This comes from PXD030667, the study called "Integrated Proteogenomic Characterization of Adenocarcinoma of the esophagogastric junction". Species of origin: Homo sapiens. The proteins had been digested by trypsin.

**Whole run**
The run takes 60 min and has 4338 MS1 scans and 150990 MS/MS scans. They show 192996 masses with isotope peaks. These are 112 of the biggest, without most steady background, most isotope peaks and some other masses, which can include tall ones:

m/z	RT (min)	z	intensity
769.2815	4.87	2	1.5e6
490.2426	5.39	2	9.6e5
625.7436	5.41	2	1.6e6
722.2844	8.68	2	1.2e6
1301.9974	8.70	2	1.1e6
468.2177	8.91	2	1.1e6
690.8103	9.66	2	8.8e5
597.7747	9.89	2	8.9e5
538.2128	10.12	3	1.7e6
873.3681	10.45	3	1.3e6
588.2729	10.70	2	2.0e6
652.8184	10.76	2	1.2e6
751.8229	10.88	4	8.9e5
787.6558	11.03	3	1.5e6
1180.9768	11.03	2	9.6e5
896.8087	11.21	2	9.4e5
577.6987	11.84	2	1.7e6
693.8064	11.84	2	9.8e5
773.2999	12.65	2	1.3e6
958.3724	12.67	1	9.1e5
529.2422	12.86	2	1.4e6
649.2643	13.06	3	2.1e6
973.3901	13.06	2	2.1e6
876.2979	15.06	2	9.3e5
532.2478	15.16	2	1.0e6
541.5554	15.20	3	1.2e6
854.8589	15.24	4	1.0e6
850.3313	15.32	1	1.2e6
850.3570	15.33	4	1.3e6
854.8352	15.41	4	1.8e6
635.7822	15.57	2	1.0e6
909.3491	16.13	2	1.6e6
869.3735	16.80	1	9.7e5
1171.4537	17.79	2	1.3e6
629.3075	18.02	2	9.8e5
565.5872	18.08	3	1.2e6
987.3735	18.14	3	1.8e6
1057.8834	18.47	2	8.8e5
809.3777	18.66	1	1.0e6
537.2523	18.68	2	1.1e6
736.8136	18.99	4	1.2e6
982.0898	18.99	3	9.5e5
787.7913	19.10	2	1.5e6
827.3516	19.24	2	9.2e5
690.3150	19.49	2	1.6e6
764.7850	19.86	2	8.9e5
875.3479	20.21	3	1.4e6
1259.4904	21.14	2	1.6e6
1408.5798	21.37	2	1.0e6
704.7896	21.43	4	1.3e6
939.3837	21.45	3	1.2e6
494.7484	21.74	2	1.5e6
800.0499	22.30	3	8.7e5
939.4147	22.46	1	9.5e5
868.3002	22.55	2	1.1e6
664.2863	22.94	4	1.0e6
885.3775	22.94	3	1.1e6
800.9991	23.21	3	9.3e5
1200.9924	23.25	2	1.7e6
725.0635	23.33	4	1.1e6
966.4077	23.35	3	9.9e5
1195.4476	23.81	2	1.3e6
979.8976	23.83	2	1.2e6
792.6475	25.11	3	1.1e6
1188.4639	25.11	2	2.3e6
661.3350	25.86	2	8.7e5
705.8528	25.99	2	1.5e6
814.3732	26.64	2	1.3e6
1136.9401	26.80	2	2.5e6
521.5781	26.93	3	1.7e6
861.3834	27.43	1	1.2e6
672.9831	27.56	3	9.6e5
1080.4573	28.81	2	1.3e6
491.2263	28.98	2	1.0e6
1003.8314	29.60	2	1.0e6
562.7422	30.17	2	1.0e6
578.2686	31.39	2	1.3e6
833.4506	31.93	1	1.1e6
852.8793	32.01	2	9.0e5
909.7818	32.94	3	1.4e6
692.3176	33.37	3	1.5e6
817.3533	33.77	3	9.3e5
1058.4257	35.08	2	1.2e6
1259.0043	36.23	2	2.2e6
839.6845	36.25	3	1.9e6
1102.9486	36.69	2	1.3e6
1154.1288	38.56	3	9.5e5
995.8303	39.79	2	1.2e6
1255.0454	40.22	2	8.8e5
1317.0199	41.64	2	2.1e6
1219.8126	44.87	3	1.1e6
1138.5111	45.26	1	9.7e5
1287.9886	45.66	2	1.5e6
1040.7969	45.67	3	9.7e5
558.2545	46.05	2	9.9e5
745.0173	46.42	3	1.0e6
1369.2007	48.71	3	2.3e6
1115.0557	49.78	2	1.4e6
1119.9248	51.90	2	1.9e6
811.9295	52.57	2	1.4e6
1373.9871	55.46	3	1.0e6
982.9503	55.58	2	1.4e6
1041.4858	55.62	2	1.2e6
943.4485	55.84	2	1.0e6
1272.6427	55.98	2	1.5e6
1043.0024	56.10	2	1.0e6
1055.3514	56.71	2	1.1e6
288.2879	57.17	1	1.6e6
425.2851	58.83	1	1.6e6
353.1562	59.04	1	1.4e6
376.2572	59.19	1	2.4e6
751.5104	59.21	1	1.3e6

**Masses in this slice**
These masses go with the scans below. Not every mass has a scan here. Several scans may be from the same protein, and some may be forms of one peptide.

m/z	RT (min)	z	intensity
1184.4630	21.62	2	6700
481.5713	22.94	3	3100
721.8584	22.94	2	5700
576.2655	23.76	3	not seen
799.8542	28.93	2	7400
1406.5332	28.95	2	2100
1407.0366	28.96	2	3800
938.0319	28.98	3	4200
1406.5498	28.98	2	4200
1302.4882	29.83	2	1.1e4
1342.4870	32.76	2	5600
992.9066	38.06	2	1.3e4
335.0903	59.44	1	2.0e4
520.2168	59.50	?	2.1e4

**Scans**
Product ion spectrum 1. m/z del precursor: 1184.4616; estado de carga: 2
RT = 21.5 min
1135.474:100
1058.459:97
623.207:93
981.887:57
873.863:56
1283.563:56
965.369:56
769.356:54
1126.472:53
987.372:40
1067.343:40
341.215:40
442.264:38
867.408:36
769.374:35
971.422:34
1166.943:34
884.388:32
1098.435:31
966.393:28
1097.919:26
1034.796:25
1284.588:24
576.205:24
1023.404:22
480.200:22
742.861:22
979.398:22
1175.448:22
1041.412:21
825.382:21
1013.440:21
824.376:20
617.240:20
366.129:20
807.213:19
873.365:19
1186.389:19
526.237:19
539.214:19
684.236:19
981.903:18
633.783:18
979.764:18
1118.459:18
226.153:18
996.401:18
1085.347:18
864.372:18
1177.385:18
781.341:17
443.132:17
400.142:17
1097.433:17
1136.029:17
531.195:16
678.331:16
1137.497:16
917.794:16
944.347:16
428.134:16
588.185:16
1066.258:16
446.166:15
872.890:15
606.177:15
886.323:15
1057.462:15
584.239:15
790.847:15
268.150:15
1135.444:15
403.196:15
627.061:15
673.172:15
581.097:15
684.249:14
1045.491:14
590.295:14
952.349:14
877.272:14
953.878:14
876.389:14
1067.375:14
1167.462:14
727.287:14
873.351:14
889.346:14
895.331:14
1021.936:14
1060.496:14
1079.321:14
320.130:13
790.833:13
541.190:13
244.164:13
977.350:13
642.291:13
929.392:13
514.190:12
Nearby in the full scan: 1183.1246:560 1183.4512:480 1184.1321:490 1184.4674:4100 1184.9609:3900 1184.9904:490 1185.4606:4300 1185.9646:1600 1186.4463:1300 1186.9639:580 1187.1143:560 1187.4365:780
Matched peaks: 244.164 y2 +PK; 341.215 y3 +P; 442.264 y4 +T; 769.374 y7 +PDD; 884.388 y8 +D; 971.422 y9 +S; 1058.459 y10 +S; 1283.563 y12 +PQ; 642.291 y12++; 873.365 y16++; 981.887 y18++ +GC[Carbamidomethyl]; 1097.433 y21++ +GSS; 623.207 b7; 1085.347 b11; 226.153 y2-H2O; 1041.412 y10-NH3; 633.783 y12-NH3++; 824.376 y16-H3PO4++; 864.372 y16-H2O++; 886.323 b10-H3PO4; 987.372 b11-H3PO4; 1067.343 b11-H2O; 1135.474 precursor-H3PO4++; 1175.448 precursor-H2O++
Likeliest peptide: SSGSSGC[Carbamidomethyl]PS[Phospho]PTPQSSDPDDTPPK
P(correct): 0.95
Protein: Chromobox protein homolog 6 (CBX6, O95503)

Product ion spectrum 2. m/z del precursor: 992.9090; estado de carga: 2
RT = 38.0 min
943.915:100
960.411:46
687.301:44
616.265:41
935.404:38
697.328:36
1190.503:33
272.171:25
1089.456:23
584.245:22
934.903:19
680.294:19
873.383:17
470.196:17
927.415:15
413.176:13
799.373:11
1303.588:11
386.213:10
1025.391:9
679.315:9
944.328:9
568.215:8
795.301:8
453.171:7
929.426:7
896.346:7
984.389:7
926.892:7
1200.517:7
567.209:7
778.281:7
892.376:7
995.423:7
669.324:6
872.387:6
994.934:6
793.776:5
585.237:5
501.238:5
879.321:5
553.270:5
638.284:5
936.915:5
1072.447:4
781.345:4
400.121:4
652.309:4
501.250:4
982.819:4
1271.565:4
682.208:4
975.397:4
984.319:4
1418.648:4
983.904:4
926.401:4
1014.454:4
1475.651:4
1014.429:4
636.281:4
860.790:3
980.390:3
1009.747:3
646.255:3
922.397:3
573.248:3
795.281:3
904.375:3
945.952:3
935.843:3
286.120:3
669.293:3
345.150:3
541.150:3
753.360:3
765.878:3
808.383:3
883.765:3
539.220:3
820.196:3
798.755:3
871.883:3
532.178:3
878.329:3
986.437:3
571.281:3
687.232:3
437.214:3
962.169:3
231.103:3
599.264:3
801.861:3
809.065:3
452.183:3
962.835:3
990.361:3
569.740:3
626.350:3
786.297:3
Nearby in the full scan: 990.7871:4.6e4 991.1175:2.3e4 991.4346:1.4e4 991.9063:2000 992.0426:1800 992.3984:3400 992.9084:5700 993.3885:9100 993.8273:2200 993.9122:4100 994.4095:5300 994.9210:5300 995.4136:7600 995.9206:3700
Matched peaks: 272.171 y2 +PR; 386.213 y3 +N; 501.238 y4 +D; 616.265 y5 +D; 687.301 y6 +A; 873.383 y7 +W; 960.411 y8 +S; 1089.456 y9 +E; 1190.503 y10 +T; 1303.588 y11 +L; 801.861 y14++ +QGN; 795.301 b8; 896.346 b9 +T; 1025.391 b10 +E; 669.293 y6-H2O; 871.883 y16-H3PO4++; 413.176 b5-H3PO4; 470.196 b6-H3PO4; 584.245 b7-H3PO4; 697.328 b8-H3PO4; 778.281 b8-NH3; 878.329 b9-H2O; 879.321 b9-NH3; 927.415 b10-H3PO4; 1014.454 b11-H3PO4; 1200.517 b12-H3PO4; 1271.565 b13-H3PO4; 943.915 precursor-H3PO4++; 983.904 precursor-H2O++; 984.389 precursor-NH3++; 872.387 y16-H3PO4++ iso1
Likeliest peptide: GSAS[Phospho]QGNLTESWADDNPR
P(correct): 0.95
Protein: Sialic acid-binding Ig-like lectin 7 (SIGLEC7, Q9Y286)

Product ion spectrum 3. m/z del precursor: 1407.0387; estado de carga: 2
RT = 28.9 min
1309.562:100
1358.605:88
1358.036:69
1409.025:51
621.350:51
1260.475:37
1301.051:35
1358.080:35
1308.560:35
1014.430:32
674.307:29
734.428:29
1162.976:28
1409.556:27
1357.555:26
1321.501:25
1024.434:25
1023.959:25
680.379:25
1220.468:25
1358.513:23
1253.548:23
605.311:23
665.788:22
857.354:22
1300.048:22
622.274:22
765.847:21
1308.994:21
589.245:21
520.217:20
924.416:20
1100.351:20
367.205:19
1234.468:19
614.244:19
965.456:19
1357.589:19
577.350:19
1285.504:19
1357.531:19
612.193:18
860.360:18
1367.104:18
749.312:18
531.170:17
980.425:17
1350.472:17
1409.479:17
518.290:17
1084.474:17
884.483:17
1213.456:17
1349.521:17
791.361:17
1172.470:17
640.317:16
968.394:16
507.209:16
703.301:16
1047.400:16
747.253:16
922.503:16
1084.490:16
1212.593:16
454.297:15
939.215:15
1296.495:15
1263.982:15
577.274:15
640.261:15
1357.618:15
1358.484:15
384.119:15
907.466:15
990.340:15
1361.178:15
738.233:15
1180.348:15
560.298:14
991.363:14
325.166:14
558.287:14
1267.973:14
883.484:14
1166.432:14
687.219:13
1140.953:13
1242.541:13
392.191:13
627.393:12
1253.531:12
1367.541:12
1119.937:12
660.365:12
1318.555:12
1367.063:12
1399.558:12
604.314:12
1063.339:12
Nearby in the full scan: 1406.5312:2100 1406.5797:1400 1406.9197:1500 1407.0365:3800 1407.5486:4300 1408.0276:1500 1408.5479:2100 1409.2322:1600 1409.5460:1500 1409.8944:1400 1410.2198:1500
Matched peaks: 687.219 y5; 621.350 b5; 734.428 b6 +I; 922.503 b8 +ST; 589.245 y5-H3PO4; 1180.348 y9-H2O; 1047.400 y18-H3PO4++; 367.205 b3-H2O; 604.314 b5-NH3; 1014.430 b18-H3PO4++; 1260.475 b21-NH3++; 1357.555 precursor-H3PO4++
Likeliest peptide: KQQHVISTEEGDMMETNS[Phospho]T[Phospho]DDEK picked at isotope +1
P(correct): 0.25
Other contenders: KQQHVISTEEGDMMET[Phospho]NST[Phospho]DDEK picked at isotope +1 - 0.05
The doubt is over which residue is modified.
Protein: Histone deacetylase complex subunit SAP130 (SAP130, Q9H0E3), if the peptide is right

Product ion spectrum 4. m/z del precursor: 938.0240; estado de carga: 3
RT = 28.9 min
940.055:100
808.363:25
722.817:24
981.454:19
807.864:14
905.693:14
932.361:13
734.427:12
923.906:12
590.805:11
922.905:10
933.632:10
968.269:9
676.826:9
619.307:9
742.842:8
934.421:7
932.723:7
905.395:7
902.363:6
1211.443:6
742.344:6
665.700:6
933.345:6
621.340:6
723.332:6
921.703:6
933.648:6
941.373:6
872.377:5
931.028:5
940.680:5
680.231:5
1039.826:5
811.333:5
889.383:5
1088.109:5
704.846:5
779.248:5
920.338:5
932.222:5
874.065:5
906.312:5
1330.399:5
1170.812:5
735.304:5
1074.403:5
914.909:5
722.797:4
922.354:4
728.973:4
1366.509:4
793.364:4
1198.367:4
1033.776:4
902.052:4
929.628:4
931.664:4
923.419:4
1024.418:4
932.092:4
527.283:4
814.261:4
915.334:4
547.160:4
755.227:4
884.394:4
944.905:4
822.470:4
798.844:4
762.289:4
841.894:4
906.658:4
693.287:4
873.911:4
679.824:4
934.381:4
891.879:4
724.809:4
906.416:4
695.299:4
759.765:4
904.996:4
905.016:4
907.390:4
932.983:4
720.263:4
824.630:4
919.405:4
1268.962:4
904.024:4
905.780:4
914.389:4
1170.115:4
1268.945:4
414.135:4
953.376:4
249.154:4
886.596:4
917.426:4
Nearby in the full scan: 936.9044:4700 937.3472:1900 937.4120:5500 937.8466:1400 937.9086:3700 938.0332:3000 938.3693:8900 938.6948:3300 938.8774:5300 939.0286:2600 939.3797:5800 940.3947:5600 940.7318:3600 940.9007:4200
Matched peaks: 968.269 y7; 1198.367 y9 +ET; 1039.826 y17++; 621.340 b5; 734.427 b6 +I; 590.805 b10++; 619.307 b11++ +G; 676.826 b12++ +D; 742.344 b13++ +M; 807.864 b14++ +M; 872.377 b15++ +E; 922.905 b16++ +T; 1211.443 b20++; 1268.962 b21++ +D; 914.389 b16-NH3++; 932.361 precursor-NH3+++; 742.842 b13++ iso1; 808.363 b14++ iso1
Likeliest peptide: KQQHVISTEEGDMMETNS[Phospho]T[Phospho]DDEK
P(correct): 0.85
Other contenders: KQQHVISTEEGDMMET[Phospho]NS[Phospho]TDDEK - 0.10; KQQHVISTEEGDMMET[Phospho]NST[Phospho]DDEK - 0.05
The doubt is over which residue is modified.
Protein: Histone deacetylase complex subunit SAP130 (SAP130, Q9H0E3)

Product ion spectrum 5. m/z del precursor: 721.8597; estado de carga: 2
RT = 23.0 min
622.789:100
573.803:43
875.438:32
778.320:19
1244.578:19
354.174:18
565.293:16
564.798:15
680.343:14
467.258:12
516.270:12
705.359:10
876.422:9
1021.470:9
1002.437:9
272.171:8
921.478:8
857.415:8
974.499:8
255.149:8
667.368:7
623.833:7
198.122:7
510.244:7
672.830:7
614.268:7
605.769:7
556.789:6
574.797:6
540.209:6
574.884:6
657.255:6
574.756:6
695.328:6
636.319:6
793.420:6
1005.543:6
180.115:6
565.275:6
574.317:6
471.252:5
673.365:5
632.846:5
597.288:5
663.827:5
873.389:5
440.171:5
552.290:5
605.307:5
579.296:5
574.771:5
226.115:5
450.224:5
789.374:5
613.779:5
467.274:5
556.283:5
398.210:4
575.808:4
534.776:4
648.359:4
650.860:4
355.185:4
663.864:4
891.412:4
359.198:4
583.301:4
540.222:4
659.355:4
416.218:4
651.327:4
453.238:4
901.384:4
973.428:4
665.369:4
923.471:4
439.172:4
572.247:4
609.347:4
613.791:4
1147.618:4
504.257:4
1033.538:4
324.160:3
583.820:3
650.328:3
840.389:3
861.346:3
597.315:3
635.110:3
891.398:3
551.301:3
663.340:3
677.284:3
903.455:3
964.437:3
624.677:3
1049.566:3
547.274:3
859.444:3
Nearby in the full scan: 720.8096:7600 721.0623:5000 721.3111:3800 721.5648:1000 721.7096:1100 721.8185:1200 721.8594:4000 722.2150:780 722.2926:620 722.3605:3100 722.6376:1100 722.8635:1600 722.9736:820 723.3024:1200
Matched peaks: 272.171 y2 +PR; 439.172 y3 +S[Phospho]; 540.222 y4 +T; 677.284 y5 +H; 778.320 y6 +T; 891.412 y7 +I; 510.244 y8++ +Q; 1244.578 y10 +PQ; 622.789 y10++; 255.149 y2-NH3; 579.296 y5-H3PO4; 680.343 y6-H3PO4; 793.420 y7-H3PO4; 873.389 y7-H2O; 921.478 y8-H3PO4; 1002.437 y8-NH3; 1049.566 y9-H3PO4; 573.803 y10-H3PO4++; 613.791 y10-H2O++; 614.268 y10-NH3++
Likeliest peptide: VVPQQITHTS[Phospho]PR
P(correct): 0.85
Other contenders: VVPQQITHT[Phospho]SPR - 0.15
The doubt is over which residue is modified.
Protein: Histone deacetylase complex subunit SAP130 (SAP130, Q9H0E3)

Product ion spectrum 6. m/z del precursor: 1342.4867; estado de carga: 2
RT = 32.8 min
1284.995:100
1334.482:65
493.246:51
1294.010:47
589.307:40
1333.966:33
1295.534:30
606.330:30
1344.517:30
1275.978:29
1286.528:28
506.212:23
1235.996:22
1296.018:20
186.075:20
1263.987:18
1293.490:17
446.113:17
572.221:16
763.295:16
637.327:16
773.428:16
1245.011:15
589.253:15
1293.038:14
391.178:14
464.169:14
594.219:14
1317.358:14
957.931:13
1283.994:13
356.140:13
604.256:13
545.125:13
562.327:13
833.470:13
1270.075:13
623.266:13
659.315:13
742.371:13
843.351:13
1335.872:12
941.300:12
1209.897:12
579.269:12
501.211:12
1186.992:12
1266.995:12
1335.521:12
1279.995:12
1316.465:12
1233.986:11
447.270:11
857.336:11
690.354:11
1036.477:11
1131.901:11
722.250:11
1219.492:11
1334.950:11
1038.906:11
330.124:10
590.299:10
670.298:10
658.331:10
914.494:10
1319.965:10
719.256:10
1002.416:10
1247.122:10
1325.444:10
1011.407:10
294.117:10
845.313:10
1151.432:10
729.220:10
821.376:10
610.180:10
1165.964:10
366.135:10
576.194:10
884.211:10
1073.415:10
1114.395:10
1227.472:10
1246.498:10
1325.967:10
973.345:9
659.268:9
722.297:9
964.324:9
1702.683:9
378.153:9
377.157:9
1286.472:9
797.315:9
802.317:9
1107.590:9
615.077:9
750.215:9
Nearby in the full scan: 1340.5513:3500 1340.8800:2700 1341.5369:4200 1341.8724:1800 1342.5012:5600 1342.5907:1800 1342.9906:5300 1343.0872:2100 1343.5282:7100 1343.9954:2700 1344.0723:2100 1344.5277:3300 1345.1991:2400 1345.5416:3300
Matched peaks: 391.178 y3 +DEK; 506.212 y4 +D; 493.246 b4; 606.330 b5 +I; 589.253 y5-H3PO4; 377.157 b3-NH3; 589.307 b5-NH3; 604.256 b11-NH3++; 1293.490 precursor-H3PO4++; 1333.966 precursor-NH3++
Likeliest peptide: QQHVISTEEGDMMETNS[Phospho]T[Phospho]DDEK
P(correct): 0.25
Other contenders: QQHVISTEEGDMMET[Phospho]NST[Phospho]DDEK - 0.15; QQHVISTEEGDMMET[Phospho]NS[Phospho]TDDEK - 0.05
The doubt is over which residue is modified.
Protein: Histone deacetylase complex subunit SAP130 (SAP130, Q9H0E3), if the peptide is right

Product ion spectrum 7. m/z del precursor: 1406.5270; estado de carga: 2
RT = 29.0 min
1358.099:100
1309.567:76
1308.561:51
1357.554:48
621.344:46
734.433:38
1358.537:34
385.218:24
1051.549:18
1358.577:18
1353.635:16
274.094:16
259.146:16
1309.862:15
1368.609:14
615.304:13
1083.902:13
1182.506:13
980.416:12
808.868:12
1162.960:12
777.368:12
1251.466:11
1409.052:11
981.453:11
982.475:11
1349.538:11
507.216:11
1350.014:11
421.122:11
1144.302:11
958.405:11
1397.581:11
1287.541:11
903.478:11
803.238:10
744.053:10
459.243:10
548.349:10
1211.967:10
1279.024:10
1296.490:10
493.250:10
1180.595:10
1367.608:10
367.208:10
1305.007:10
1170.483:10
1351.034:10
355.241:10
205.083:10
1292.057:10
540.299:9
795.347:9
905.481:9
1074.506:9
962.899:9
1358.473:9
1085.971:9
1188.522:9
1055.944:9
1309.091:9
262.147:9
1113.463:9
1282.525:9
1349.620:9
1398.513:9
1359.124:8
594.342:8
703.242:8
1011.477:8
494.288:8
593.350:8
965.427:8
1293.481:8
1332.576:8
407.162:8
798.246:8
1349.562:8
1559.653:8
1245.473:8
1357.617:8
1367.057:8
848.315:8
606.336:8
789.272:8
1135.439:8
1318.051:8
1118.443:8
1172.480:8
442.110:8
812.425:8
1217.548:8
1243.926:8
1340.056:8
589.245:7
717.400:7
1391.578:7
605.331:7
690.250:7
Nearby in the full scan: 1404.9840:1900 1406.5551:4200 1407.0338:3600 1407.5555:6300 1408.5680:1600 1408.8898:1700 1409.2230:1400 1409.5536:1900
Matched peaks: 385.218 b3 +KQQ; 621.344 b5 +HV; 734.433 b6 +I; 1051.549 b9 +STE; 1180.595 b10 +E; 962.899 b16++; 589.245 y5-H3PO4; 367.208 b3-H2O; 717.400 b6-NH3; 905.481 b8-NH3; 593.350 a5; 1357.554 precursor-H3PO4++
Likeliest peptide: KQQHVISTEEGDMMET[Phospho]NST[Phospho]DDEK
P(correct): 0.40
Other contenders: KQQHVISTEEGDMMETNS[Phospho]T[Phospho]DDEK - 0.35; KQQHVISTEEGDMMET[Phospho]NS[Phospho]TDDEK - 0.15
The doubt is over which residue is modified.
Protein: Histone deacetylase complex subunit SAP130 (SAP130, Q9H0E3)

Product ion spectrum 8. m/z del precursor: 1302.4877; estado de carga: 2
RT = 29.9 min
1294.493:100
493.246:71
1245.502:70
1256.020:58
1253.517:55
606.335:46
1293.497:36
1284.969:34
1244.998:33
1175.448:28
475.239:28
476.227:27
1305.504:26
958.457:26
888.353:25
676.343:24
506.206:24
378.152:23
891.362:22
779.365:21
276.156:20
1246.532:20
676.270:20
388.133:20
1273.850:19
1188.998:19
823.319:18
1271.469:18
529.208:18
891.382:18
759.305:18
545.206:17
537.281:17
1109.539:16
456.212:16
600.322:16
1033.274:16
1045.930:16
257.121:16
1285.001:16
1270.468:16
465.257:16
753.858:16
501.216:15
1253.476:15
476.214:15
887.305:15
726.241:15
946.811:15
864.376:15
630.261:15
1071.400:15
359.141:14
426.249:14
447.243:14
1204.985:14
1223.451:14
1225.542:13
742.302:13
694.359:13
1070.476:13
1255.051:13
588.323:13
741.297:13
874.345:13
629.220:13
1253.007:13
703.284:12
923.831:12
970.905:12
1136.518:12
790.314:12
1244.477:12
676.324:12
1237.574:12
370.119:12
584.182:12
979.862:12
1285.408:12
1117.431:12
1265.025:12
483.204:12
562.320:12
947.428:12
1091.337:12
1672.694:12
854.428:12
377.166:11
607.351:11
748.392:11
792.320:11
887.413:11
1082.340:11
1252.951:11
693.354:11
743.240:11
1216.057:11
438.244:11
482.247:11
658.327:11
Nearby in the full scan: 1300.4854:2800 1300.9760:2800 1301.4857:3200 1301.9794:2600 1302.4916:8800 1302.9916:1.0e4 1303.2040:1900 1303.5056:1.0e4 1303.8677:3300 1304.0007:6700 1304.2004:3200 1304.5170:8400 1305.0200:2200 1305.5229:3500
Matched peaks: 276.156 y2 +EK; 506.206 y4 +DD; 257.121 b2 +QQ; 493.246 b4 +HV; 606.335 b5 +I; 1109.539 b10; 676.270 y6-H3PO4; 790.314 y7-H3PO4; 891.362 y8-H3PO4; 475.239 b4-H2O; 476.227 b4-NH3; 588.323 b5-H2O; 676.343 b6-NH3; 465.257 a4; 1253.517 precursor-H3PO4++; 1293.497 precursor-H2O++
Likeliest peptide: QQHVISTEEGDMMETNST[Phospho]DDEK
P(correct): 0.55
Other contenders: QQHVISTEEGDMMETNS[Phospho]TDDEK - 0.35
The doubt is over which residue is modified.
Protein: Histone deacetylase complex subunit SAP130 (SAP130, Q9H0E3)

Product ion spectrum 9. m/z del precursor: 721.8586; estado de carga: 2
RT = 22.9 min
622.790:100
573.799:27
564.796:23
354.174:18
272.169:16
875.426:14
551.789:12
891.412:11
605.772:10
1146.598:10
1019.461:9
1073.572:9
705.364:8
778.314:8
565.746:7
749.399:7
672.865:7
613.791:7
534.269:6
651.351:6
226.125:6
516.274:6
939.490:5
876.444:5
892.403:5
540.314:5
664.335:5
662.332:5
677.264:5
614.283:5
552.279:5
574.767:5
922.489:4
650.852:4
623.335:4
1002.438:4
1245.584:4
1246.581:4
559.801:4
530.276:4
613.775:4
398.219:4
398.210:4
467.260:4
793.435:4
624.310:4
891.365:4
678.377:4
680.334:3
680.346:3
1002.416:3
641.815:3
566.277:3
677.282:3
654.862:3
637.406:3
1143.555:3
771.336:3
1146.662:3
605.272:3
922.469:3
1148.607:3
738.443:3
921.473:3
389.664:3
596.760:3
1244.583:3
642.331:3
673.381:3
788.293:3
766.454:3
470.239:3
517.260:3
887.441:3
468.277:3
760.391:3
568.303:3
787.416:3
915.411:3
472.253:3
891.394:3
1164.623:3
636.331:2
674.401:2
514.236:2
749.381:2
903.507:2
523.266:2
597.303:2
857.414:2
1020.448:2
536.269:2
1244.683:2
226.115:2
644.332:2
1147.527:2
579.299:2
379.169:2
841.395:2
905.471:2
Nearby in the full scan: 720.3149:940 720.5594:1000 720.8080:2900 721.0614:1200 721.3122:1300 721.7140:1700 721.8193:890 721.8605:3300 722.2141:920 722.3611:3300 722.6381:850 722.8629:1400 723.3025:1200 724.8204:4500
The same precursor as scan 5 and at about the same time. Recurring here: scan 5's y2, y5, y6, y7, y10 and y10++.
Matched peaks: 272.169 y2 +PR; 677.282 y5 +HTS[Phospho]; 778.314 y6 +T; 389.664 y6++; 891.412 y7 +I; 1019.461 y8 +Q; 1147.527 y9 +Q; 1244.583 y10 +P; 622.790 y10++; 766.454 b7; 903.507 b8 +H; 579.299 y5-H3PO4; 680.346 y6-H3PO4; 793.435 y7-H3PO4; 921.473 y8-H3PO4; 1002.438 y8-NH3; 565.746 y9-NH3++; 1146.598 y10-H3PO4; 573.799 y10-H3PO4++; 613.791 y10-H2O++; 614.283 y10-NH3++; 623.335 y11-H3PO4++; 1073.572 b10-H3PO4; 672.865 precursor-H3PO4++; 467.260 int PQQI; 705.364 int PQQITH; 922.469 y8-H3PO4 iso1; 1245.584 y10 iso1; 1246.581 y10 iso2
Likeliest peptide: VVPQQITHTS[Phospho]PR
P(correct): 0.95
Protein: Histone deacetylase complex subunit SAP130 (SAP130, Q9H0E3)

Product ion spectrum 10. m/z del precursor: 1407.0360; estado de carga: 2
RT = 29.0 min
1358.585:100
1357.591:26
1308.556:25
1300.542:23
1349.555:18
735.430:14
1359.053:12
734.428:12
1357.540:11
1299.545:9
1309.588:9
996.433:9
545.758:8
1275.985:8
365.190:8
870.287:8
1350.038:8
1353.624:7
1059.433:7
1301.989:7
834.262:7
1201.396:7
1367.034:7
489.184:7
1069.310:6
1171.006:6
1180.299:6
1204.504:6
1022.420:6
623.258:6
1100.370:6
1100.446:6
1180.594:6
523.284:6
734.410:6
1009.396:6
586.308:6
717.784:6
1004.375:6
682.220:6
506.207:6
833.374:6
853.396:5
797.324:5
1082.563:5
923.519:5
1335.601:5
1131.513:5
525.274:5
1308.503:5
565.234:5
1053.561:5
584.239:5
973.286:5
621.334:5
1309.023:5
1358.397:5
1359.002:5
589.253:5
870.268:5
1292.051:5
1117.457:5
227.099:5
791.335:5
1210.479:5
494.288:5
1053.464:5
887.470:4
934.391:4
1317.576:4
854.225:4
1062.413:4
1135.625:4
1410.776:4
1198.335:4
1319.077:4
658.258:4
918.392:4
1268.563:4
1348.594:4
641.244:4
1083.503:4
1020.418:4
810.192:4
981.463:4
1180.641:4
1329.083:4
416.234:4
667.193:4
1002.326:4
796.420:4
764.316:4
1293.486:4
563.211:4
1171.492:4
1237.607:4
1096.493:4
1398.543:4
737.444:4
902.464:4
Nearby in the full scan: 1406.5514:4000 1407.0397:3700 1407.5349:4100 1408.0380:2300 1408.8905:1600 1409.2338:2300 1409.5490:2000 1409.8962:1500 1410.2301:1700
Matched peaks: 506.207 y4; 854.225 y6 +S[Phospho]T[Phospho]; 1069.310 y8 +TN; 1198.335 y9 +E; 734.428 b6; 1180.594 b10; 1237.607 b11 +G; 489.184 y4-NH3; 589.253 y5-H3PO4; 870.287 y7-H3PO4; 1100.370 y9-H3PO4; 1293.486 y22-H3PO4++; 1335.601 b12-NH3; 1357.540 precursor-H3PO4++; 735.430 b6 iso1
Likeliest peptide: KQQHVISTEEGDMMETNS[Phospho]T[Phospho]DDEK picked at isotope +1
P(correct): 0.80
Protein: Histone deacetylase complex subunit SAP130 (SAP130, Q9H0E3), if the peptide is right

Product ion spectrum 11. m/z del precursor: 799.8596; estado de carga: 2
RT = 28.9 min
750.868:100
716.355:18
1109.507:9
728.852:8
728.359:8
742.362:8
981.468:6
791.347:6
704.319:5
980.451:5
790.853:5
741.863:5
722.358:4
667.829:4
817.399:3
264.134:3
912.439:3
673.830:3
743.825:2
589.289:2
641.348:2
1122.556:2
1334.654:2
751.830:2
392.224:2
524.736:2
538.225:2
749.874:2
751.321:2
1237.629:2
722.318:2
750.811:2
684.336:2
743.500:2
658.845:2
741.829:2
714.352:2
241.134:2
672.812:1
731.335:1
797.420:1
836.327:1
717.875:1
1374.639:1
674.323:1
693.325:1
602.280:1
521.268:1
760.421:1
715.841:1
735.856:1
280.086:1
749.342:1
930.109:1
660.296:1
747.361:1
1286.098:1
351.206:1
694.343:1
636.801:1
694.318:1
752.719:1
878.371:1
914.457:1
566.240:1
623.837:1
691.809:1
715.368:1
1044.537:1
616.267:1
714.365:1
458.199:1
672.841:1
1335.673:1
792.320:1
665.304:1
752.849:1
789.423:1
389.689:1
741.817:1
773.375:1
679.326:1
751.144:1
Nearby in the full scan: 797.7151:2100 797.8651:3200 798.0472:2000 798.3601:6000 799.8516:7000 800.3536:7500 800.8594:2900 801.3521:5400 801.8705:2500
Matched peaks: 589.289 y5; 704.319 y6 +D; 817.399 y7 +I; 1109.507 y9 +EY; 1334.654 y11 +PK; 667.829 y11++; 716.355 y12++ +P; 264.134 b3-H3PO4; 392.224 b4-H3PO4; 521.268 b5-H3PO4; 684.336 b6-H3PO4; 797.420 b7-H3PO4; 878.371 b7-NH3; 912.439 b8-H3PO4; 750.868 precursor-H3PO4++; 790.853 precursor-H2O++; 791.347 precursor-NH3++
Likeliest peptide: S[Phospho]PPKEYIDEEGVR
P(correct): 0.99
Protein: Histone deacetylase complex subunit SAP130 (SAP130, Q9H0E3)

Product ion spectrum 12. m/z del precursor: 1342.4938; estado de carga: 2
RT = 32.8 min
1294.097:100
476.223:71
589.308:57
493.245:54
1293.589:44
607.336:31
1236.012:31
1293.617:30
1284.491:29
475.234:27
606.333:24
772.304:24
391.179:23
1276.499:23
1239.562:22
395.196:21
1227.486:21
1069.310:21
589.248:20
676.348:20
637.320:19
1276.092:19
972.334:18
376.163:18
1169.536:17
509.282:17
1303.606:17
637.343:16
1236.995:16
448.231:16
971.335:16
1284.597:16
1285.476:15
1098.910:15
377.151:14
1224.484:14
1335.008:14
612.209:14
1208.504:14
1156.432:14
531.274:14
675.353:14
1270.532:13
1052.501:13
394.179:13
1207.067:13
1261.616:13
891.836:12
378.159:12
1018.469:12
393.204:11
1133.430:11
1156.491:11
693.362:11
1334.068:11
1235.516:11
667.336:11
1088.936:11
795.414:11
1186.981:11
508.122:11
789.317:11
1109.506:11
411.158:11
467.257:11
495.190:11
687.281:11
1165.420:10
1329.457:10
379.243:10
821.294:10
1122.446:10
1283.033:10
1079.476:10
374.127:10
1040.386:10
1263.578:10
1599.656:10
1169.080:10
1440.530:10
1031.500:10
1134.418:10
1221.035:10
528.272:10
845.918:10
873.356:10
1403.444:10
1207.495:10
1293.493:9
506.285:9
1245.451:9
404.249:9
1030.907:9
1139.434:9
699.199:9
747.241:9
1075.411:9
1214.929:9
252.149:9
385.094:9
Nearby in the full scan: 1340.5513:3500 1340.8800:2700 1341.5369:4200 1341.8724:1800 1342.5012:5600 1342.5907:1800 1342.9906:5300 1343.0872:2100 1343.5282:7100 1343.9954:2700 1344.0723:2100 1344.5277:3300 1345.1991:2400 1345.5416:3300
Matched peaks: 391.179 y3 +DEK; 1069.310 y8; 394.179 b3 +QQH; 493.245 b4 +V; 606.333 b5 +I; 693.362 b6 +S; 1052.501 b9 +TEE; 1109.506 b10 +G; 589.248 y5-H3PO4; 971.335 y8-H3PO4; 1165.420 y20-H3PO4++; 376.163 b3-H2O; 377.151 b3-NH3; 475.234 b4-H2O; 476.223 b4-NH3; 589.308 b5-NH3; 675.353 b6-H2O; 676.348 b6-NH3; 1207.495 b11-NH3; 1293.493 precursor-H3PO4++; 972.334 y8-H3PO4 iso1; 1208.504 b11-NH3 iso1
Likeliest peptide: QQHVISTEEGDMMETNS[Phospho]T[Phospho]DDEK
P(correct): 0.65
Other contenders: QQHVISTEEGDMMET[Phospho]NST[Phospho]DDEK - 0.15; QQHVISTEEGDMMET[Phospho]NS[Phospho]TDDEK - 0.10
The doubt is over which residue is modified.
Protein: Histone deacetylase complex subunit SAP130 (SAP130, Q9H0E3)

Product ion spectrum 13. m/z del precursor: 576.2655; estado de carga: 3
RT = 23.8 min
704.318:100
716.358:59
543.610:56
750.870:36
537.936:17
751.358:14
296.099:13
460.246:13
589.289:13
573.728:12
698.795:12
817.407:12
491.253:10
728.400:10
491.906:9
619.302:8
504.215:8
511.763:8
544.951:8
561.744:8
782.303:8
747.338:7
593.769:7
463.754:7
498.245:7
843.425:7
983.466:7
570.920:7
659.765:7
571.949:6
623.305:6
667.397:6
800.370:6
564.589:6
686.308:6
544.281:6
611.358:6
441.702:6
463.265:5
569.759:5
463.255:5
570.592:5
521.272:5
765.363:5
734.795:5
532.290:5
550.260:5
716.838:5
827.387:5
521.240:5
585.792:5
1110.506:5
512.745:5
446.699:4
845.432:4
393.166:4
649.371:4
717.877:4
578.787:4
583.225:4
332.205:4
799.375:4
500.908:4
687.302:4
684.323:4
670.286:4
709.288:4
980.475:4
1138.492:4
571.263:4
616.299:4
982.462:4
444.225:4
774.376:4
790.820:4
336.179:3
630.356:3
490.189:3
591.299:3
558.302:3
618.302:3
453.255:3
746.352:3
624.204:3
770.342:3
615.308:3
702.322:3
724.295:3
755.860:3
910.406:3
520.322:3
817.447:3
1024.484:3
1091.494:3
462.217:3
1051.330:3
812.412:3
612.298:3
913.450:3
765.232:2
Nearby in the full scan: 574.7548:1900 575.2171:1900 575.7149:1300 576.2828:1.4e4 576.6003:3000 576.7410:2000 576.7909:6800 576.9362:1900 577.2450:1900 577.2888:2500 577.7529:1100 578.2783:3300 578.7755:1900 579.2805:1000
Relative to scan 11, this peptide measures about 128.07 Da heavier. The peaks in common include that scan's y5, y6, y7 and y12++.
Matched peaks: 460.246 y4; 589.289 y5 +E; 704.318 y6 +D; 817.407 y7 +I; 980.475 y8 +Y; 619.302 y10++ +KE; 716.358 y12++ +PP; 296.099 b2 +KS[Phospho]; 618.302 b5 +PPK; 747.338 b6 +E; 910.406 b7 +Y; 1138.492 b9 +ID; 569.759 b9++; 698.795 b11++ +EE; 686.308 y6-H2O; 687.302 y6-NH3; 799.375 y7-H2O; 800.370 y7-NH3; 1091.494 y9-H2O; 750.870 y13-H3PO4++; 520.322 b5-H3PO4; 649.371 b6-H3PO4; 812.412 b7-H3PO4; 446.699 b7-H2O++; 463.265 b8-H3PO4++; 543.610 precursor-H3PO4+++; 570.592 precursor-NH3+++; 615.308 int PPKEY
Likeliest peptide: KS[Phospho]PPKEYIDEEGVR
P(correct): 0.99
Protein: Histone deacetylase complex subunit SAP130 (SAP130, Q9H0E3)

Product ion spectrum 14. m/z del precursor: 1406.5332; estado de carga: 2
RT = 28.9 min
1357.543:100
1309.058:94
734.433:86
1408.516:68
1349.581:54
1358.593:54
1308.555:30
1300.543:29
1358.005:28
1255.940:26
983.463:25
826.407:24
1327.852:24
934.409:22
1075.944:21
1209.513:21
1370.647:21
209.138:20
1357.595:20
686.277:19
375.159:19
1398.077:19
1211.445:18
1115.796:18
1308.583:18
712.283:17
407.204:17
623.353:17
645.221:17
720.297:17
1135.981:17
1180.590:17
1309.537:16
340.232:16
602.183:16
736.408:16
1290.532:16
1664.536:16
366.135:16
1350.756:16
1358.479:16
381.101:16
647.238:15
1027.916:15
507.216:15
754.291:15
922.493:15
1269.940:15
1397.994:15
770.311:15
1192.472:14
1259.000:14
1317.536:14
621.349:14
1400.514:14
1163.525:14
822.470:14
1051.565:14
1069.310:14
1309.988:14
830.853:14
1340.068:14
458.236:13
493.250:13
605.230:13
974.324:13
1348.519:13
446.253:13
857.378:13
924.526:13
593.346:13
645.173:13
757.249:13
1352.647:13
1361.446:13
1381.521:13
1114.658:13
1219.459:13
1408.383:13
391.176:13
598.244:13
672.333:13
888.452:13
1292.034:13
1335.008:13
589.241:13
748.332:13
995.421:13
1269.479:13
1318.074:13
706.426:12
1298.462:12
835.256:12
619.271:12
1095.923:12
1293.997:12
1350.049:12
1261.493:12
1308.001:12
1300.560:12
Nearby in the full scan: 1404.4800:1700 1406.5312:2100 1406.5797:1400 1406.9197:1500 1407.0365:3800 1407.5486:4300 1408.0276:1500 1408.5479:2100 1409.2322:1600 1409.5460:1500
The same neutral mass as scan 4, at another charge and at about the same time. Recurring here: that scan's b5, b6 and b20++.
Matched peaks: 391.176 y3 +DEK; 1069.310 y8; 621.349 b5; 734.433 b6 +I; 922.493 b8 +ST; 1051.565 b9 +E; 1180.590 b10 +E; 1352.647 b12 +GD; 1211.445 b20++; 589.241 y5-H3PO4; 1269.479 y21-H2O++; 1269.940 y21-NH3++; 593.346 a5; 1357.543 precursor-H3PO4++
Likeliest peptide: KQQHVISTEEGDMMETNS[Phospho]T[Phospho]DDEK
P(correct): 0.55
Other contenders: KQQHVISTEEGDMMET[Phospho]NST[Phospho]DDEK - 0.20; KQQHVISTEEGDMMET[Phospho]NS[Phospho]TDDEK - 0.15
The doubt is over which residue is modified.
Protein: Histone deacetylase complex subunit SAP130 (SAP130, Q9H0E3)

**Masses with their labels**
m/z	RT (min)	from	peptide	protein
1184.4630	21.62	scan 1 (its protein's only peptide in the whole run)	SSGSSGC[Carbamidomethyl]PS[Phospho]PTPQSSDPDDTPPK	CBX6 (rests on one peptide)
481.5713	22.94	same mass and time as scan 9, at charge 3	VVPQQITHTS[Phospho]PR	SAP130
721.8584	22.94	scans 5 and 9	VVPQQITHTS[Phospho]PR	SAP130
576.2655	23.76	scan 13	KS[Phospho]PPKEYIDEEGVR	SAP130
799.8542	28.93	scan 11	S[Phospho]PPKEYIDEEGVR	SAP130
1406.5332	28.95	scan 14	KQQHVISTEEGDMMETNS[Phospho]T[Phospho]DDEK (site uncertain)	SAP130
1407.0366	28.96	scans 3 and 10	KQQHVISTEEGDMMETNS[Phospho]T[Phospho]DDEK picked at isotope +1 (uncertain)	SAP130, if the peptide is right
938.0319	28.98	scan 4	KQQHVISTEEGDMMETNS[Phospho]T[Phospho]DDEK (site uncertain)	SAP130
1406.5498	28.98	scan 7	KQQHVISTEEGDMMET[Phospho]NST[Phospho]DDEK (site uncertain)	SAP130
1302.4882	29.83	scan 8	QQHVISTEEGDMMETNST[Phospho]DDEK (site uncertain)	SAP130
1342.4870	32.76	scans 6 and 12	QQHVISTEEGDMMETNS[Phospho]T[Phospho]DDEK (site uncertain)	SAP130
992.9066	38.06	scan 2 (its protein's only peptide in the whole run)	GSAS[Phospho]QGNLTESWADDNPR	SIGLEC7 (rests on one peptide)
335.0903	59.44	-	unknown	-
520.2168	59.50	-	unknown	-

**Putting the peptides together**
- Scans 4, 5, 7, 8, 9, 11, 12, 13 and 14: 5 peptides of Histone deacetylase complex subunit SAP130 (SAP130, Q9H0E3). These scans cover residues 433-444, 838-860 and 874-887 of its 1048 residues. Scans 3, 6 and 10 may belong here too.